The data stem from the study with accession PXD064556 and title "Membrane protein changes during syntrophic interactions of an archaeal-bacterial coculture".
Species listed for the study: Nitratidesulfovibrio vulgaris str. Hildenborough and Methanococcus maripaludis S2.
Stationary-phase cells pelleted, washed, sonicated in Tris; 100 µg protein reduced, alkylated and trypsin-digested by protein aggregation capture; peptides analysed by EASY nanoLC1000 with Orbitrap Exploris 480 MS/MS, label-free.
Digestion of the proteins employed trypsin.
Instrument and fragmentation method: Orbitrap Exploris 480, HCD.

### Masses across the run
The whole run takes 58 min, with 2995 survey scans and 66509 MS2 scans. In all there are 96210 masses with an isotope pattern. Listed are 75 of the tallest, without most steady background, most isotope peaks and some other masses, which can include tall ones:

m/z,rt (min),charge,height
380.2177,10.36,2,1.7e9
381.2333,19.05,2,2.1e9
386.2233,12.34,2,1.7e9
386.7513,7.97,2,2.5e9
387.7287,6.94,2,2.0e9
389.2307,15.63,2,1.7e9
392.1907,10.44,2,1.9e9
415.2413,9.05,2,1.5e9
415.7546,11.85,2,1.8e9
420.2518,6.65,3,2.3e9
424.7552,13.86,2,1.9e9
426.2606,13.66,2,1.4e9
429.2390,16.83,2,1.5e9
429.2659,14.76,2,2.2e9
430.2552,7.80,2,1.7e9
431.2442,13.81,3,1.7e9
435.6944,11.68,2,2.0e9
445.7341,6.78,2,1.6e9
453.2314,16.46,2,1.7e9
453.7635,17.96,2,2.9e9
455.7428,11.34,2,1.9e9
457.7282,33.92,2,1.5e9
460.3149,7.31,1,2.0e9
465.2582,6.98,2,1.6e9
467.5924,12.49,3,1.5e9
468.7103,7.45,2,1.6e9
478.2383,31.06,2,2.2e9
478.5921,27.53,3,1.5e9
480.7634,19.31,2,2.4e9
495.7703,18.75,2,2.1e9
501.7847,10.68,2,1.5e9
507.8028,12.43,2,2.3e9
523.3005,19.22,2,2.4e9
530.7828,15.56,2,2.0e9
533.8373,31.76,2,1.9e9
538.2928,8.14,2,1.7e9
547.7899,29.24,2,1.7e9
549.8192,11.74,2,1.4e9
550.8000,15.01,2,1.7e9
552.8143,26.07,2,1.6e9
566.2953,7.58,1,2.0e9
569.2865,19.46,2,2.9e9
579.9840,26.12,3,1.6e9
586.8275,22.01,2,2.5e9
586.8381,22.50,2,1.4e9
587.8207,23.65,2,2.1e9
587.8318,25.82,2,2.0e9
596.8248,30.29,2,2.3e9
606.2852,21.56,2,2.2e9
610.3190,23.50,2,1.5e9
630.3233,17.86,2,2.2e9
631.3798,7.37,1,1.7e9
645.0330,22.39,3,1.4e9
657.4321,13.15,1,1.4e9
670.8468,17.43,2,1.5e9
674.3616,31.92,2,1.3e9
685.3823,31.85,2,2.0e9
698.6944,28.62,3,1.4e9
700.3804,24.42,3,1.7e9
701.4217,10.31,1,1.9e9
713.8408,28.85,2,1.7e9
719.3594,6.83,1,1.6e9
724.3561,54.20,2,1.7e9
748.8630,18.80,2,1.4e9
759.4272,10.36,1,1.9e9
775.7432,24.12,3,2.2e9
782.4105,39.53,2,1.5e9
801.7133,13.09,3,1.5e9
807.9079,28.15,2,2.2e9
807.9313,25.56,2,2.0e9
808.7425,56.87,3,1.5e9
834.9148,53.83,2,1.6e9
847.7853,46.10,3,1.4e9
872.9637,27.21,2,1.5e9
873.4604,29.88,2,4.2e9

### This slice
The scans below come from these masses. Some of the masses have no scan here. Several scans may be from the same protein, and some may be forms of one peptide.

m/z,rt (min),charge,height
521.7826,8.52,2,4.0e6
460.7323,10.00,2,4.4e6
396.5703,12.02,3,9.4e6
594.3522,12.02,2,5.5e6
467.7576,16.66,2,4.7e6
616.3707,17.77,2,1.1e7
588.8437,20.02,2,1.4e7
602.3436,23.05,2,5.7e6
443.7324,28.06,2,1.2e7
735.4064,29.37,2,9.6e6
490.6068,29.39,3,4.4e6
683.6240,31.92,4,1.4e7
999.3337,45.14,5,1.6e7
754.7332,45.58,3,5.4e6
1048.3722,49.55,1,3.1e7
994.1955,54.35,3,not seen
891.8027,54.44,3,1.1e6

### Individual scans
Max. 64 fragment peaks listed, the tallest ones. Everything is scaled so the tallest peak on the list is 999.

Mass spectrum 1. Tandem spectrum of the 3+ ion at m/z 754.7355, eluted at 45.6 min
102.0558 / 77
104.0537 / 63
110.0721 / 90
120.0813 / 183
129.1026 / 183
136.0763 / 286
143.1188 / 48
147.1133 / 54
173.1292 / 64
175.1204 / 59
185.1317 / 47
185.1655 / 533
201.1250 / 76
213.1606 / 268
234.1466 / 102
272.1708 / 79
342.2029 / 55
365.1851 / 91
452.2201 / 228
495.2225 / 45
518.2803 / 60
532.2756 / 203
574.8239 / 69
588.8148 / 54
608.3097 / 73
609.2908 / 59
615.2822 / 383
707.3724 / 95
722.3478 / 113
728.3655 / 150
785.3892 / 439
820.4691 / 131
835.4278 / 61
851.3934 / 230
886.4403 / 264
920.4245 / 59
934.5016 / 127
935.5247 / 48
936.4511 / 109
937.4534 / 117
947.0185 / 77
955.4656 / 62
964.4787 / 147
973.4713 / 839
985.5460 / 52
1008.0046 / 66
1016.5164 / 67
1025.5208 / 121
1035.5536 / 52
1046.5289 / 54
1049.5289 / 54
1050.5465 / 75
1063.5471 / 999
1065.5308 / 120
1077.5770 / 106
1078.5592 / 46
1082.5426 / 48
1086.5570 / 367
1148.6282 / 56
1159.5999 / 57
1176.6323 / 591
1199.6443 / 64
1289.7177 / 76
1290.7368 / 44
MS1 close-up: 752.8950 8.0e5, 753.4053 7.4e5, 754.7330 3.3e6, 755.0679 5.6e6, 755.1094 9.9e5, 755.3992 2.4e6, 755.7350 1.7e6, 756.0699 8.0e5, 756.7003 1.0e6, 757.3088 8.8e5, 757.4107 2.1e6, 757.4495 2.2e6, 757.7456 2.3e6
Interpreted peaks: y1 +K (147.1133), y2 +S (234.1466), y3 +M (365.1851), y4 +S (452.2201), y5 +Y (615.2822), y6 +I (728.3655), y7 +G (785.3892), y8 +T (886.4403), y9 +S (973.4713), y10 +I (1086.5570), y11 +I (1199.6443), y18++ (1025.5208), b2 +VI (213.1606), b3 +E (342.2029), b6 +LDH (707.3724), b7 +I (820.4691), b8 +N (934.5016), b9 +E (1063.5471), b9++ (532.2756), b10 +I (1176.6323), b10++ (588.8148), b11 +I (1289.7177), y1-H2O (129.1026), y9-H2O (955.4656), y18-H2O++ (1016.5164), b9-NH3 (1046.5289), b10-NH3 (1159.5999), b19-H2O++ (1049.5289), a2 (185.1655), a9 (1035.5536), int IS-CO (173.1292), int IS (201.1250), int ELDH (495.2225), imm. E (102.0558), imm. M (104.0537), imm. H (110.0721), imm. Y (136.0763)
Rank 1: VIELDHINEIISTGIYSMSK
Confidence in the match: near certain, 99%

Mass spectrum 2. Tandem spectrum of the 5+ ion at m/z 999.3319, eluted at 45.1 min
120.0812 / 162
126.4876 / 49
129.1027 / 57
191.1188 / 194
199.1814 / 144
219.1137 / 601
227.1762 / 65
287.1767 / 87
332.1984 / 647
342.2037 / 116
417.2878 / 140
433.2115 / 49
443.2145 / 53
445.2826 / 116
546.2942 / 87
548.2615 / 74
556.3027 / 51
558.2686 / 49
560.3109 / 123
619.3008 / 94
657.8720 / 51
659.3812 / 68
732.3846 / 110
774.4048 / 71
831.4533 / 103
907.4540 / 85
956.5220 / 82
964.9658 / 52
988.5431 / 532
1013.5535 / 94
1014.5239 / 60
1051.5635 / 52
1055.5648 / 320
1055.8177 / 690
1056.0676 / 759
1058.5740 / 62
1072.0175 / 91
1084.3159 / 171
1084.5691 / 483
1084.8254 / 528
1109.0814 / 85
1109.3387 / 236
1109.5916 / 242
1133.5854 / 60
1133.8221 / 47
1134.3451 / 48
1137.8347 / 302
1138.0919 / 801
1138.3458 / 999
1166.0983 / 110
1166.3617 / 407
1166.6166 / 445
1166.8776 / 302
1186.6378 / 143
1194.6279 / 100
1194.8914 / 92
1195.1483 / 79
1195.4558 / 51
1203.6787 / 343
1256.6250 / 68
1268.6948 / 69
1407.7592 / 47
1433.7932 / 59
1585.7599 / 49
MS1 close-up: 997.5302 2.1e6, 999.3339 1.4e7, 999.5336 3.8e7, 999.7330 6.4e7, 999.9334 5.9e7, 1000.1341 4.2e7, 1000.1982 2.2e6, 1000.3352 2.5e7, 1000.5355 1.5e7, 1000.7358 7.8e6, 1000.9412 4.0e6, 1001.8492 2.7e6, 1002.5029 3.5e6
Interpreted peaks: no assignments
Rank 1: not identified

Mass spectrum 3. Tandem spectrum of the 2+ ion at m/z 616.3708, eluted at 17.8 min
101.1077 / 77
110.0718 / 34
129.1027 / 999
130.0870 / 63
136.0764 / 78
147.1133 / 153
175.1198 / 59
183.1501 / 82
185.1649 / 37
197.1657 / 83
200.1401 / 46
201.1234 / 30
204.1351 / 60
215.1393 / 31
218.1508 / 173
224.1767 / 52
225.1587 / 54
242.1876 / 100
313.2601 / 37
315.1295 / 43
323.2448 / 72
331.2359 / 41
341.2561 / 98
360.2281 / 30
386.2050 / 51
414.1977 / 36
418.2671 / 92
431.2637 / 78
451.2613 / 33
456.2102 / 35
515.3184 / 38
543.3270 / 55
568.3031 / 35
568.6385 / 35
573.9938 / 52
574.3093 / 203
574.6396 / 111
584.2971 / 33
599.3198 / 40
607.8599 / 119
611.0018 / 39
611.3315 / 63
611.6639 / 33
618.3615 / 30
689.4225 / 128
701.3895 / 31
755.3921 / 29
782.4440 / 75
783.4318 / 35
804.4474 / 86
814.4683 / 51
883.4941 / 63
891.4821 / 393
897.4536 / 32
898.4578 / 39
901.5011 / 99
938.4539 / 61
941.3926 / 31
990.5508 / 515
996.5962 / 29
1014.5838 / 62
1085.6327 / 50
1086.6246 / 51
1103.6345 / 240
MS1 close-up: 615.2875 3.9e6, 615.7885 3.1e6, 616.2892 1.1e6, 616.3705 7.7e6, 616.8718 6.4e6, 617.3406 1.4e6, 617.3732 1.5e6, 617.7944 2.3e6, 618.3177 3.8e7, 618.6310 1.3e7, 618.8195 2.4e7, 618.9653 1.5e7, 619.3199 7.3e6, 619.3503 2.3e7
Interpreted peaks: y1 +K (147.1133), y2 +A (218.1508), y3 +I (331.2359), y4 +S (418.2671), y7 +GTL (689.4225), y8 +D (804.4474), y9 +S (891.4821), y10 +V (990.5508), y11 +L (1103.6345), b2 +KL (242.1876), b3 +V (341.2561), b7 (701.3895), b8 +L (814.4683), b9 +S (901.5011), b10 +I (1014.5838), b11 +A (1085.6327), y1-H2O (129.1027), y1-NH3 (130.0870), y2-H2O (200.1401), y2-NH3 (201.1234), b2-H2O (224.1767), b2-NH3 (225.1587), b3-H2O (323.2448), b9-H2O (883.4941), a1 (101.1077), a3 (313.2601), precursor-NH3++ (607.8599), int TL (215.1393)
Rank 1: KLVSDGTLSIAK
Confidence in the match: near certain, 99%

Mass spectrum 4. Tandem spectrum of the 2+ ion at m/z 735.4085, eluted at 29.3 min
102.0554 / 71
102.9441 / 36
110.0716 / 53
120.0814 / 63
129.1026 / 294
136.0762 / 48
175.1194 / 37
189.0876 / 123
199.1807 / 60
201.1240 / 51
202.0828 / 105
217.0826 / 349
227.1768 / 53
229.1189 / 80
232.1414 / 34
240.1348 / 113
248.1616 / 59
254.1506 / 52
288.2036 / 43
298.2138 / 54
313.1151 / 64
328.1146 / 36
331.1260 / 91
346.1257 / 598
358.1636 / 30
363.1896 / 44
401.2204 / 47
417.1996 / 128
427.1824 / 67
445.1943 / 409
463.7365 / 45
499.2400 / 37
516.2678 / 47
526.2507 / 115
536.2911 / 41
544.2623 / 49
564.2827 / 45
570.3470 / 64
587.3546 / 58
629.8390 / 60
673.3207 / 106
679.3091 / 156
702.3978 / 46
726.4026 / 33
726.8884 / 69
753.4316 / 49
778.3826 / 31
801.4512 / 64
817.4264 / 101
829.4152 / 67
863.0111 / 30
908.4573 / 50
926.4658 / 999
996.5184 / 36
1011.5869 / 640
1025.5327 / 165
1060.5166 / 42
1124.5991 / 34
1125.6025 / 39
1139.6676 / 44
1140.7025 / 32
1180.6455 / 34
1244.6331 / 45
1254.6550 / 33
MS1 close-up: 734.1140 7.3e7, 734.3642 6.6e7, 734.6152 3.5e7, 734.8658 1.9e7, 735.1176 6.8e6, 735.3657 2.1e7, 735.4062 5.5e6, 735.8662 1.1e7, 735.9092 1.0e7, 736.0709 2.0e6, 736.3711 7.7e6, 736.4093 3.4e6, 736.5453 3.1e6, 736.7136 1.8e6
Interpreted peaks: y1 +R (175.1194), y2 +G (232.1414), y5 +LIE (587.3546), y7 +VD (801.4512), y9 +PI (1011.5869), y10 +K (1139.6676), y10++ (570.3470), b2 +NS (202.0828), b3 +E (331.1260), b3-H2O (313.1151), precursor-H2O++ (726.4026), precursor-NH3++ (726.8884), imm. E (102.0554)
Rank 1: NSEKPIVDLIEGR
Confidence in the match: near certain, 99%
Probable second peptide in the scan: SEEVVPGVFYDTK, charge 2, m/z 735.37; its peaks: b2 (217.0826), y2 (248.1616), b3 (346.1257), y3 (363.1896), b4 (445.1943), y4 (526.2507), b5 (544.2623), y5 (673.3207), y7 (829.4152), y8 (926.4658), y9 (1025.5327), y10 (1124.5991)

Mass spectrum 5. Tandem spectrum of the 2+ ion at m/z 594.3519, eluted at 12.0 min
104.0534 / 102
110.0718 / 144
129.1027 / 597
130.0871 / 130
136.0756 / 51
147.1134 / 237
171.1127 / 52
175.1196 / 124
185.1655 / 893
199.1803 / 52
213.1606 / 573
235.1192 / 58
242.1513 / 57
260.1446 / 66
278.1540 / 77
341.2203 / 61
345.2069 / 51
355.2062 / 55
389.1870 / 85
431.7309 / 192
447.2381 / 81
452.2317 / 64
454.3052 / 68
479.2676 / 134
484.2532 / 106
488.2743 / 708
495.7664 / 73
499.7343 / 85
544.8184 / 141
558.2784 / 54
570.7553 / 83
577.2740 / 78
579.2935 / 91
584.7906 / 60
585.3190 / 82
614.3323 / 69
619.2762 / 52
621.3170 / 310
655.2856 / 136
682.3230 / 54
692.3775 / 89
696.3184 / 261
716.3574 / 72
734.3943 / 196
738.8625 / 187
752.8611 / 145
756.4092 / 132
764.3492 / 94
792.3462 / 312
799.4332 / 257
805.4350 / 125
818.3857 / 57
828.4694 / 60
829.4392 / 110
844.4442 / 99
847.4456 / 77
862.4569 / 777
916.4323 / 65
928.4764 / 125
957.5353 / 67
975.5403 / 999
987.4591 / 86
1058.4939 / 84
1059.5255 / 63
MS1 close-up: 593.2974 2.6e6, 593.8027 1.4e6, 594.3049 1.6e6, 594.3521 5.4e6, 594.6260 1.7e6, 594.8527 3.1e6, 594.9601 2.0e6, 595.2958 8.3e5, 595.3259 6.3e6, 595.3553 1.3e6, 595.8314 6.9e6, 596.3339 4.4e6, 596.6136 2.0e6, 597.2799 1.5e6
Interpreted peaks: y1 +K (147.1134), y3 +AH (355.2062), y4 +E (484.2532), y5 +H (621.3170), y6 +I (734.3943), y7 +A (805.4350), y8 +G (862.4569), y8++ (431.7309), y9 +I (975.5403), y9++ (488.2743), y10++ +I (544.8184), b2 +VI (213.1606), b5 +IGA (454.3052), y1-H2O (129.1027), y1-NH3 (130.0871), y8-H2O (844.4442), y9-H2O (957.5353), y9-H2O++ (479.2676), a2 (185.1655), int IG (171.1127), int IGA (242.1513), imm. H (110.0718)
Rank 1: VIIGAIHEAHK
Confidence in the match: toss-up, 50%
Alternative assignments: VILGAIHEAHK, toss-up, 50%

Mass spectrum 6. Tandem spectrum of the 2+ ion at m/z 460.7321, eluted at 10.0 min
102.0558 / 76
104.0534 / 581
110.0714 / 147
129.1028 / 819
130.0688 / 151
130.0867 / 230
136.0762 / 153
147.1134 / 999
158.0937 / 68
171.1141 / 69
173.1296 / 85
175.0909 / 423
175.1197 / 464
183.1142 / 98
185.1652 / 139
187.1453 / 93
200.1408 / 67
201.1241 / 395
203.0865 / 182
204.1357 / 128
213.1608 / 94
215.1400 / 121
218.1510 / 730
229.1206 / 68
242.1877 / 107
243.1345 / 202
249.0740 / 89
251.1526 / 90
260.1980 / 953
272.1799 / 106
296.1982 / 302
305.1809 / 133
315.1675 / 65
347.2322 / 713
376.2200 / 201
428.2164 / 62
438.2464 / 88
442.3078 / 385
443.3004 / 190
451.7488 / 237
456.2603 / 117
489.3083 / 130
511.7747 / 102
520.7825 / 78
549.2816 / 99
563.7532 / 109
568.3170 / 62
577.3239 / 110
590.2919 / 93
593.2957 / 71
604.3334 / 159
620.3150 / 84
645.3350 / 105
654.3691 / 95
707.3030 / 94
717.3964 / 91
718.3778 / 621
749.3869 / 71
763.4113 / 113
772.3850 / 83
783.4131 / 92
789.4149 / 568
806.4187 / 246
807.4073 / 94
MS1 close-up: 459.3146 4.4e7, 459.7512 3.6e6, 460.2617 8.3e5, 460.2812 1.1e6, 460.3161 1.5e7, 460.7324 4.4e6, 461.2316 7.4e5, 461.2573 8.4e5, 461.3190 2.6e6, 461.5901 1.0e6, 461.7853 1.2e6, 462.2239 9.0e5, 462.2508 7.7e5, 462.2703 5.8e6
Interpreted peaks: y1 +K (147.1134), y2 +G (204.1357), y3 +T (305.1809), y4 +A (376.2200), y5 +I (489.3083), y6 +D (604.3334), y7 +N (718.3778), y8 +A (789.4149), b2 +MA (203.0865), y1-H2O (129.1028), y1-NH3 (130.0867), y8-NH3 (772.3850), a2 (175.0909), imm. M (104.0534)
Rank 1: MANDIATGK
Confidence in the match: near certain, 99%

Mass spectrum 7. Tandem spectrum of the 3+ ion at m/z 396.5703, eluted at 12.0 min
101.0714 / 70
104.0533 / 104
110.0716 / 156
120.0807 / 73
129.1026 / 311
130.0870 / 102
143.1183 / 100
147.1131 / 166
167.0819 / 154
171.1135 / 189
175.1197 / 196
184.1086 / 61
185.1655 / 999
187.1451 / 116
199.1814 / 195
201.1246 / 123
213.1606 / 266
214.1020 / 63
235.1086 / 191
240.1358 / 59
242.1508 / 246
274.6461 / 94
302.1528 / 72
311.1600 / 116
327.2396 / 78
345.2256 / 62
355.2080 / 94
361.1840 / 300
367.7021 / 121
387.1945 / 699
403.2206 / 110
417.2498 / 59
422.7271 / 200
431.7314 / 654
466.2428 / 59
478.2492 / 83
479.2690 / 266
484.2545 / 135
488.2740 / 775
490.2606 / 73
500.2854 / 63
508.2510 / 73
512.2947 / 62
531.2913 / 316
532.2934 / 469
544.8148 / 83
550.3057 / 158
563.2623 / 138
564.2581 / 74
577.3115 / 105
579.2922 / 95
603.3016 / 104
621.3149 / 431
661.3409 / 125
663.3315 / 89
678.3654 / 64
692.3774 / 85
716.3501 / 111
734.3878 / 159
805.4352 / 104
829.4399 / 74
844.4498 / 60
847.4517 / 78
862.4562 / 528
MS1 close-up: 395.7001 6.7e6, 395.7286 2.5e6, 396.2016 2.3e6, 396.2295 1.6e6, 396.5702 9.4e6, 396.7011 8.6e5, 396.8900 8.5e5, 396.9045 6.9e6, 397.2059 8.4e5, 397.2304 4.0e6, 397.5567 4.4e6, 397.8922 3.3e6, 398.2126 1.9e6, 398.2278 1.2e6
Interpreted peaks: y1 +K (147.1131), y3 +AH (355.2080), y4 +E (484.2545), y5 +H (621.3149), y5++ (311.1600), y6++ +I (367.7021), y7 +A (805.4352), y7++ (403.2206), y8 +G (862.4562), y8++ (431.7314), y9++ +I (488.2740), y10++ +I (544.8148), b2 +VI (213.1606), b8++ (417.2498), y1-H2O (129.1026), y1-NH3 (130.0870), y4-H2O (466.2428), y5-H2O (603.3016), y5-H2O++ (302.1528), y8-H2O (844.4498), y8-H2O++ (422.7271), y9-H2O++ (479.2690), b10-H2O++ (512.2947), a2 (185.1655), int IG-CO (143.1183), int IG (171.1135), int IGA (242.1508), imm. H (110.0716)
Rank 1: VIIGAIHEAHK
Confidence in the match: toss-up, 50%
Alternative assignments: VILGAIHEAHK, toss-up, 50%

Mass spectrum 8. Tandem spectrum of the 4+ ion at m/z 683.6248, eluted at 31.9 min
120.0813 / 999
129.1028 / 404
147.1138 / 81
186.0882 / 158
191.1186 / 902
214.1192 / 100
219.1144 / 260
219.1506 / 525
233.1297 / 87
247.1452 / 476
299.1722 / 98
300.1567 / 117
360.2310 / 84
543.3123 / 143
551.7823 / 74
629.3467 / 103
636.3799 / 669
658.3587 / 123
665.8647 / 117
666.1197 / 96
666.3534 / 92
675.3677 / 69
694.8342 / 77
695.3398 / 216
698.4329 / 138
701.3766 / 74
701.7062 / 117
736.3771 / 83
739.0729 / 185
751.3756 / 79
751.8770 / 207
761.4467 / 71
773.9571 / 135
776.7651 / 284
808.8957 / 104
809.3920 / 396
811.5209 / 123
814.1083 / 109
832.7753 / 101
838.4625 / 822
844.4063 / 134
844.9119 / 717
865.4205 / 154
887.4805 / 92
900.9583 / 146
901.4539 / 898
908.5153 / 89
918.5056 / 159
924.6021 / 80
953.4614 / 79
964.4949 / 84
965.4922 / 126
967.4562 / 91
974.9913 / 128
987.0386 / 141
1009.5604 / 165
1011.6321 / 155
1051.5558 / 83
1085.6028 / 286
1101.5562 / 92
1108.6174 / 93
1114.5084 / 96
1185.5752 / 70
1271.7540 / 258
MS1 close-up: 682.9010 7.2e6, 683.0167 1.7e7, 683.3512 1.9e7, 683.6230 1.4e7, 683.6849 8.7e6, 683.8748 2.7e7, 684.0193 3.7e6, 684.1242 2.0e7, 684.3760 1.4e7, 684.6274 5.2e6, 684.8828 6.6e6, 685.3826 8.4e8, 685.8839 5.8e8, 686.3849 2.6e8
Interpreted peaks: y1 +K (147.1138), y6 (698.4329), y7 +I (811.5209), y8 +L (924.6021), y9 +S (1011.6321), y11 +PY (1271.7540), y11++ (636.3799), y13++ +FK (773.9571), y16++ +SSD (918.5056), y17++ +H (987.0386), y17+++ (658.3587), y18++ +E (1051.5558), y18+++ (701.3766), y19+++ +L (739.0729), y20+++ +L (776.7651), y22+++ +GQ (838.4625), y23+++ +F (887.4805), y23++++ (665.8647), b2 +AF (219.1144), b11 (1185.5752), y1-H2O (129.1028), b9-H2O (965.4922), a2 (191.1186), int GQ (186.0882), int GQL (299.1722), imm. F (120.0813), y23++++ iso1 (666.1197), y18+++ iso1 (701.7062)
Rank 1: AFGQLLEHSSDFKPYSLIARPNIK
Confidence in the match: near certain, 99%
Probable second peptide in the scan: VFLADLSAEHVEATGNAFR, charge 3, m/z 683.02; its peaks: b2 (247.1452), b3 (360.2310), y7 (736.3771), y8 (865.4205), y9 (964.4949)

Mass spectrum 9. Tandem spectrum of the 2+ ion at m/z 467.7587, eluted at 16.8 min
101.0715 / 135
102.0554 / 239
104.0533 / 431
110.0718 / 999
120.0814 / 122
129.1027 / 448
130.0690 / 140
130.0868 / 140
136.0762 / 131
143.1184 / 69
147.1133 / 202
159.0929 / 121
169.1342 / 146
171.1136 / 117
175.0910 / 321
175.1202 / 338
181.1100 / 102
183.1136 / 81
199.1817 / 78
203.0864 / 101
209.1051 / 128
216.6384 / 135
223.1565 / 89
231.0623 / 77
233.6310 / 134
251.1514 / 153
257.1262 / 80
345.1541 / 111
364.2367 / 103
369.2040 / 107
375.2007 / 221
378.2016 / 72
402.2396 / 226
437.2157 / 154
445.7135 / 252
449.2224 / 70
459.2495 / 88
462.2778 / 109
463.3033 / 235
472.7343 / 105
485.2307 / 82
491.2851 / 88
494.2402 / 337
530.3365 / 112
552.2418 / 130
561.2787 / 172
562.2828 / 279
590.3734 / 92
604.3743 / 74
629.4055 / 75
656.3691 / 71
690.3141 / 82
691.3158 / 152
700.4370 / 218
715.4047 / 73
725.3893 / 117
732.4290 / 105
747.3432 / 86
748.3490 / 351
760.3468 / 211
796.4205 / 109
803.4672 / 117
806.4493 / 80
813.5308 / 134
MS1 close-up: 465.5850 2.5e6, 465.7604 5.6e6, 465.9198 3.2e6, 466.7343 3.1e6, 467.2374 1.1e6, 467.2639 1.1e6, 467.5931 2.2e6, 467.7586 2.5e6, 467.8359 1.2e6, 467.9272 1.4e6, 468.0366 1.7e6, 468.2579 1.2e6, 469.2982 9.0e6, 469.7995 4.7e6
Interpreted peaks: y1 +K (147.1133), y4 +SGS (378.2016), y5 +L (491.2851), y6 +L (604.3743), y7 +Q (732.4290), y8 +A (803.4672), y8++ (402.2396), b2 +MA (203.0864), y1-H2O (129.1027), y1-NH3 (130.0868), y7-NH3 (715.4047), a2 (175.0910), precursor-NH3++ (459.2495), imm. Q (101.0715), imm. M (104.0533)
Rank 1: MAQLLSGSK
Confidence in the match: near certain, 99%
Probable second peptide in the scan: HLLVIDDEPGHR, charge 3, m/z 467.59; its peaks: y1 (175.1202), b2 (251.1514), b3 (364.2367), y3 (369.2040), b4 (463.3033), b7 (806.4493)

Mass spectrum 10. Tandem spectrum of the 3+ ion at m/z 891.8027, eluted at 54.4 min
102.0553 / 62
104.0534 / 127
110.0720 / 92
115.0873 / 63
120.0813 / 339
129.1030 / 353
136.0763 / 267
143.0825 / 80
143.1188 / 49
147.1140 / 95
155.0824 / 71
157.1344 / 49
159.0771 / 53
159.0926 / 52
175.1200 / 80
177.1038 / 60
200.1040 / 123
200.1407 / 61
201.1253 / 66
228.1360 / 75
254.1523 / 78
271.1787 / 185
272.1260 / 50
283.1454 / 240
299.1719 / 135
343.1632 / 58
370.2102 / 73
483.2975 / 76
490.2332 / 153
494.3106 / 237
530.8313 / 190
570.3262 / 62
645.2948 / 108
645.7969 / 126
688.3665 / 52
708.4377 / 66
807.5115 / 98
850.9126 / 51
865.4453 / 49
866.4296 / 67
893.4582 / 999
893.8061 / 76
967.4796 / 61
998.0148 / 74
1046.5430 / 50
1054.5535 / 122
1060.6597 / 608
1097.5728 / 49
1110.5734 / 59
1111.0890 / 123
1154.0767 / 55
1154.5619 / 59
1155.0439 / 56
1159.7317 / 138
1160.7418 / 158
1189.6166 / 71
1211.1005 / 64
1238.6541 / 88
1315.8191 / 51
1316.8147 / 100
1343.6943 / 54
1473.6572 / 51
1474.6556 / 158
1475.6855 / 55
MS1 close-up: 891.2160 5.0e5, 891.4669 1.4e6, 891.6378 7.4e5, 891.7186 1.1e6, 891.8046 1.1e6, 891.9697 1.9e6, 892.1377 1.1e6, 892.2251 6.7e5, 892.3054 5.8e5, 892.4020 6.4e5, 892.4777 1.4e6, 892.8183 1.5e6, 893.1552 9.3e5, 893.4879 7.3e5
Interpreted peaks: no assignments
Rank 1: no reliable match

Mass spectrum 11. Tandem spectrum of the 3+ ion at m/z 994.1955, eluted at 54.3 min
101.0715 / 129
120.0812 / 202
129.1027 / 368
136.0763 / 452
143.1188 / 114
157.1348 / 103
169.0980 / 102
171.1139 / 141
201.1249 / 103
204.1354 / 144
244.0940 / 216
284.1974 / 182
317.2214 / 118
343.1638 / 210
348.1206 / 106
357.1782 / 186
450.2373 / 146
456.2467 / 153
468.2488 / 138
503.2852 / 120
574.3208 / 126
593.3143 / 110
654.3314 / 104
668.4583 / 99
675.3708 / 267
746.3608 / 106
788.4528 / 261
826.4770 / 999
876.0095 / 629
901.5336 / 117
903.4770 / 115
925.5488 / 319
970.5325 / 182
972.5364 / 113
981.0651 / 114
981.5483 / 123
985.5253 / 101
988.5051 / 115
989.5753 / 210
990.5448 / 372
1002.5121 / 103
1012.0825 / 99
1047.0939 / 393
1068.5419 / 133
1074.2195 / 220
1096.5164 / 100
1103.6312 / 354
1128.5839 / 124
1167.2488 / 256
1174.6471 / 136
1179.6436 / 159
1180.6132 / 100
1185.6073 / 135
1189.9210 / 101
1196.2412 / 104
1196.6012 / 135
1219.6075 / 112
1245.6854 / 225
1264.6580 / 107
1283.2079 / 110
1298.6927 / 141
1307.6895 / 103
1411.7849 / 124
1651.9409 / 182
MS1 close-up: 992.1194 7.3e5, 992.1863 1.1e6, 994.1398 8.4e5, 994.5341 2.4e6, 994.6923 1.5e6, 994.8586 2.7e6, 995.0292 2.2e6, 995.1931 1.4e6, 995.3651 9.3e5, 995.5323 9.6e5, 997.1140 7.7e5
Interpreted peaks: y4 (503.2852), y5 +A (574.3208), y6 +T (675.3708), y7 +L (788.4528), y8 +I (901.5336), y10 +DY (1179.6436), y11 +Q (1307.6895), b2 +GI (171.1139), b3 +L (284.1974), b8 (903.4770), y1-H2O (129.1027), a2 (143.1188), precursor-NH3+++ (988.5051), imm. Q (101.0715), imm. Y (136.0763)
Rank 1: GILYVDEIKTMPVDVQDYILTALQDK
Confidence in the match: very likely, 90%

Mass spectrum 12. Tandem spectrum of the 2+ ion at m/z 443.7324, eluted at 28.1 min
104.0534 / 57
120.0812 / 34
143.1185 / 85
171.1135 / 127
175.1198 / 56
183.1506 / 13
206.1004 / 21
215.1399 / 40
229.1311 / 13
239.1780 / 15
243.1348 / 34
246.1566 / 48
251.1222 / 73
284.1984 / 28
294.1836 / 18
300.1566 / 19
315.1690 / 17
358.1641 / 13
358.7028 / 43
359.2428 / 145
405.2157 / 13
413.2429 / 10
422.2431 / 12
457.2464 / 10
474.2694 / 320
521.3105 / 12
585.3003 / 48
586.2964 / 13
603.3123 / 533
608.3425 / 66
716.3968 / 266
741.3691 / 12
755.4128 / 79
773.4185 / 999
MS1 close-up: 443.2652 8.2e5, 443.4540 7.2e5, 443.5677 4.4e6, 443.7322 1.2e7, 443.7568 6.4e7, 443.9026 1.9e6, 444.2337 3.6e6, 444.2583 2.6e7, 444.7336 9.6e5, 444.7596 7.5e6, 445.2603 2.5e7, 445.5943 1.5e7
Interpreted peaks: y2 +FK (294.1836), y3 +Q (422.2431), y4 +V (521.3105), y5 +S (608.3425), y6 +F (755.4128), y3-NH3 (405.2157), a2 (251.1222), imm. M (104.0534), imm. F (120.0812)
Rank 1: MFSVQFK
Confidence in the match: very likely, 90%
Probable second peptide in the scan: LGLEDLAR, charge 2, m/z 443.76; its peaks: b2 (171.1135), y1 (175.1198), y2 (246.1566), b3 (284.1984), y3 (359.2428), b4 (413.2429), y4 (474.2694), y5 (603.3123), y6 (716.3968), y7 (773.4185)

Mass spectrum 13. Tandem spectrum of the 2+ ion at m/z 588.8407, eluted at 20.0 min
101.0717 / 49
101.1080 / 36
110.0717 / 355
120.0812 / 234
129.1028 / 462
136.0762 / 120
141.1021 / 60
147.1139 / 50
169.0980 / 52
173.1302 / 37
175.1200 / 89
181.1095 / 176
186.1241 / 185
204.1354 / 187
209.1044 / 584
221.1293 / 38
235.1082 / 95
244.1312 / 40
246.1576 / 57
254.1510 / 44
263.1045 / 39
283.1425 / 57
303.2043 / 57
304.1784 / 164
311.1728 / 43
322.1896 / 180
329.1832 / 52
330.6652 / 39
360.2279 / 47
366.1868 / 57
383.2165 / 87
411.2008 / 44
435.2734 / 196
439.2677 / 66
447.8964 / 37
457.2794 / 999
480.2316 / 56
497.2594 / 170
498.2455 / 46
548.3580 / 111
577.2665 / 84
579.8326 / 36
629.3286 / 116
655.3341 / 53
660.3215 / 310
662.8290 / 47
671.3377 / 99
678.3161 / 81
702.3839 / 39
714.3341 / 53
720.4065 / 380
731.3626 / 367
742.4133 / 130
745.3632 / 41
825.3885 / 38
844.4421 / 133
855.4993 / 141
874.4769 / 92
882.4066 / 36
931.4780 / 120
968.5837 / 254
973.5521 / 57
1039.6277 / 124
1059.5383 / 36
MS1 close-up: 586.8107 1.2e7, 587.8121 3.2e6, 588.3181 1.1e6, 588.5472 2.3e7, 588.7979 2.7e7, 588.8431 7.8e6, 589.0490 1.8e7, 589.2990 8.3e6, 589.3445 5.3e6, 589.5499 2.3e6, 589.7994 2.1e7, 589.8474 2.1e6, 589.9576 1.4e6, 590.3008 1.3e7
Interpreted peaks: y1 +K (147.1139), y2 +G (204.1354), y3 +V (303.2043), y4 +G (360.2279), y5 +P (457.2794), y7 +GD (629.3286), y8 +L (742.4133), y9 +L (855.4993), y10 +L (968.5837), y11 +A (1039.6277), b2 +HA (209.1044), b3 +L (322.1896), b4 +L (435.2734), b5 +L (548.3580), b7 +GD (720.4065), b9 +PG (874.4769), b10 +V (973.5521), y1-H2O (129.1028), y2-H2O (186.1241), b3-H2O (304.1784), a2 (181.1095), precursor-H2O++ (579.8326), int PGV (254.1510), int PGVG (311.1728), imm. K (101.1080), imm. H (110.0717)
Rank 1: HALLLGDPGVGK
Confidence in the match: near certain, 99%
Probable second peptide in the scan: KDFADTFGKPANQSLAYNHAR, charge 4, m/z 588.55; its peaks: y1 (175.1200), b2 (244.1312), y2 (246.1576), y3 (383.2165), y4 (497.2594), b5 (577.2665), y5 (660.3215), b6 (678.3161), y6 (731.3626), y7 (844.4421), b8 (882.4066), y8 (931.4780), y9 (1059.5383)

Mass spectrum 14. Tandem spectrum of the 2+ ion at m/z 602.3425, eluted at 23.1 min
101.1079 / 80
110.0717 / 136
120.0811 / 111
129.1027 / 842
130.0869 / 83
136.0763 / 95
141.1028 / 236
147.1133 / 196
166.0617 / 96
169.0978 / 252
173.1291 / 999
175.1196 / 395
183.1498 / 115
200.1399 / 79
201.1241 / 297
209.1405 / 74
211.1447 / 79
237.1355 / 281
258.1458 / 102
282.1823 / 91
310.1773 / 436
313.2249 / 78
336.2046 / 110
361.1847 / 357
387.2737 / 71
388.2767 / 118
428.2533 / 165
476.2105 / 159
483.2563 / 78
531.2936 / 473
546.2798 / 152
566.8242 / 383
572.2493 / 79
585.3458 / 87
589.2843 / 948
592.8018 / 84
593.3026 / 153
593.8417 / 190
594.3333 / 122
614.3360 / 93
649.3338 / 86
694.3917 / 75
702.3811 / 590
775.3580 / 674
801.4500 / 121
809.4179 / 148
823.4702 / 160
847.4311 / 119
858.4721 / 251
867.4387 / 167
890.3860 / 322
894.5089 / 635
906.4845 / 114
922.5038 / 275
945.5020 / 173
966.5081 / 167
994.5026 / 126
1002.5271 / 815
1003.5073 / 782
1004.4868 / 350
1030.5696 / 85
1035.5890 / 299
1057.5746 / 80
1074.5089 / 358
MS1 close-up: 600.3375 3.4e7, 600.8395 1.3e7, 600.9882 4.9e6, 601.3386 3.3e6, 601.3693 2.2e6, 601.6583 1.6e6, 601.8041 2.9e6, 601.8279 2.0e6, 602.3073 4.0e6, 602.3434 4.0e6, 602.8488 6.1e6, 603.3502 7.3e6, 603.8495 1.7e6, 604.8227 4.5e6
Interpreted peaks: y1 +K (147.1133), y2 +Y (310.1773), y5 +RID (694.3917), y6 +D (809.4179), y7 +L (922.5038), y8 +L (1035.5890), y9++ +P (566.8242), b2 +AP (169.0978), b3 +L (282.1823), b8 (894.5089), b9 +Y (1057.5746), y1-H2O (129.1027), y1-NH3 (130.0869), a2 (141.1028), imm. K (101.1079), imm. Y (136.0763)
Rank 1: APLLDRIDYK
Confidence in the match: near certain, 99%
Probable second peptide in the scan: SLGSGVIIDGER, charge 2, m/z 601.83; its peaks: y1 (175.1196), b2 (201.1241), b3 (258.1458), y3 (361.1847), y4 (476.2105), y6 (702.3811), y7 (801.4500), y8 (858.4721), y9 (945.5020), y10 (1002.5271)

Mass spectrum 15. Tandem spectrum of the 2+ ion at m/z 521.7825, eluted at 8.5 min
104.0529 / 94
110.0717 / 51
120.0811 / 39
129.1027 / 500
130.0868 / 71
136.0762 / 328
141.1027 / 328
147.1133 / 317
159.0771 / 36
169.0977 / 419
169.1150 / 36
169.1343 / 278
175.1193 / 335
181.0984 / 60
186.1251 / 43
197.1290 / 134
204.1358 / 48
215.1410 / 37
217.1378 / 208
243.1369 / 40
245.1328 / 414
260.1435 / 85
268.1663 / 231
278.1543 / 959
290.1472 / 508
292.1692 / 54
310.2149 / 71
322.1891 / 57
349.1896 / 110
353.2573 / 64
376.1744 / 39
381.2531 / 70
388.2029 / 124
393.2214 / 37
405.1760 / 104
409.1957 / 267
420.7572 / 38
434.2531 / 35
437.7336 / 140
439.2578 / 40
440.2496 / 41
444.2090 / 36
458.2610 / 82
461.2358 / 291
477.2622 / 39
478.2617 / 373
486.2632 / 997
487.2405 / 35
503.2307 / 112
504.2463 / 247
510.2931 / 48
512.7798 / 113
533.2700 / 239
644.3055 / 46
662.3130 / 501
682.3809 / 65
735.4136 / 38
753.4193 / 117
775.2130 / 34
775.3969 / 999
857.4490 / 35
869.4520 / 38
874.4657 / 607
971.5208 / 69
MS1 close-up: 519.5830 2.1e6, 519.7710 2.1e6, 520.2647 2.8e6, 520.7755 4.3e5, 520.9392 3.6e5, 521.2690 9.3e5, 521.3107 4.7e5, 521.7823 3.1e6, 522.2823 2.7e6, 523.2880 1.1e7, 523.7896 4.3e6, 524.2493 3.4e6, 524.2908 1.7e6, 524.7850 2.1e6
Interpreted peaks: y1 +R (175.1193), y2 +D (290.1472), y3 +D (405.1760), y4 +K (533.2700), y5 +E (662.3130), y6 +L (775.3969), y6++ (388.2029), y7 +V (874.4657), y7++ (437.7336), y8 +P (971.5208), y8++ (486.2632), b2 +AP (169.0977), b3 +V (268.1663), b4 +L (381.2531), b5 +E (510.2931), b7 +KD (753.4193), y5-H2O (644.3055), y8-H2O++ (477.2622), b7-H2O (735.4136), a2 (141.1027), a4 (353.2573), precursor-H2O++ (512.7798), int PV-CO (169.1343), int PV (197.1290), int LE-CO (215.1410), int LE (243.1369), int PVL (310.2149), int PVLE (439.2578), int PVLEKD (682.3809)
Rank 1: APVLEKDDR
Confidence in the match: near certain, 99%

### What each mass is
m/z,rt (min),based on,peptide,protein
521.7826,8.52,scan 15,APVLEKDDR,lon
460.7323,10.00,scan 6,MANDIATGK,lon
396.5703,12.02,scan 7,VIIGAIHEAHK (I or L uncertain),lon
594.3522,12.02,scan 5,VIIGAIHEAHK (I or L uncertain),lon
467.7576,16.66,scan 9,MAQLLSGSK,lon
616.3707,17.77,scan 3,KLVSDGTLSIAK,lon
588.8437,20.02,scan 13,HALLLGDPGVGK,lon
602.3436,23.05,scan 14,APLLDRIDYK,lon
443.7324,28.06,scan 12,MFSVQFK,lon
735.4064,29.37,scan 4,NSEKPIVDLIEGR,lon
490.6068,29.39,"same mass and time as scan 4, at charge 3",NSEKPIVDLIEGR,lon
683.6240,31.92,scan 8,AFGQLLEHSSDFKPYSLIARPNIK,lon
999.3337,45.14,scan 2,unassigned,-
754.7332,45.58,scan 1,VIELDHINEIISTGIYSMSK,lon
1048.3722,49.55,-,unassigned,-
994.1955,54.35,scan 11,GILYVDEIKTMPVDVQDYILTALQDK,lon
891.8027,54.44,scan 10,unassigned,-

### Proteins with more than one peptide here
- Scans 1, 3, 4, 5, 6, 7, 8, 9, 11, 12, 13, 14 and 15: 12 peptides of Archaeal Lon protease (lon, Q6LY07, Methanococcus maripaludis). These scans cover residues 1-7, 42-53, 59-95, 229-265, 306-315, 359-367, 383-391, 450-478 and 557-568 of its 692 residues.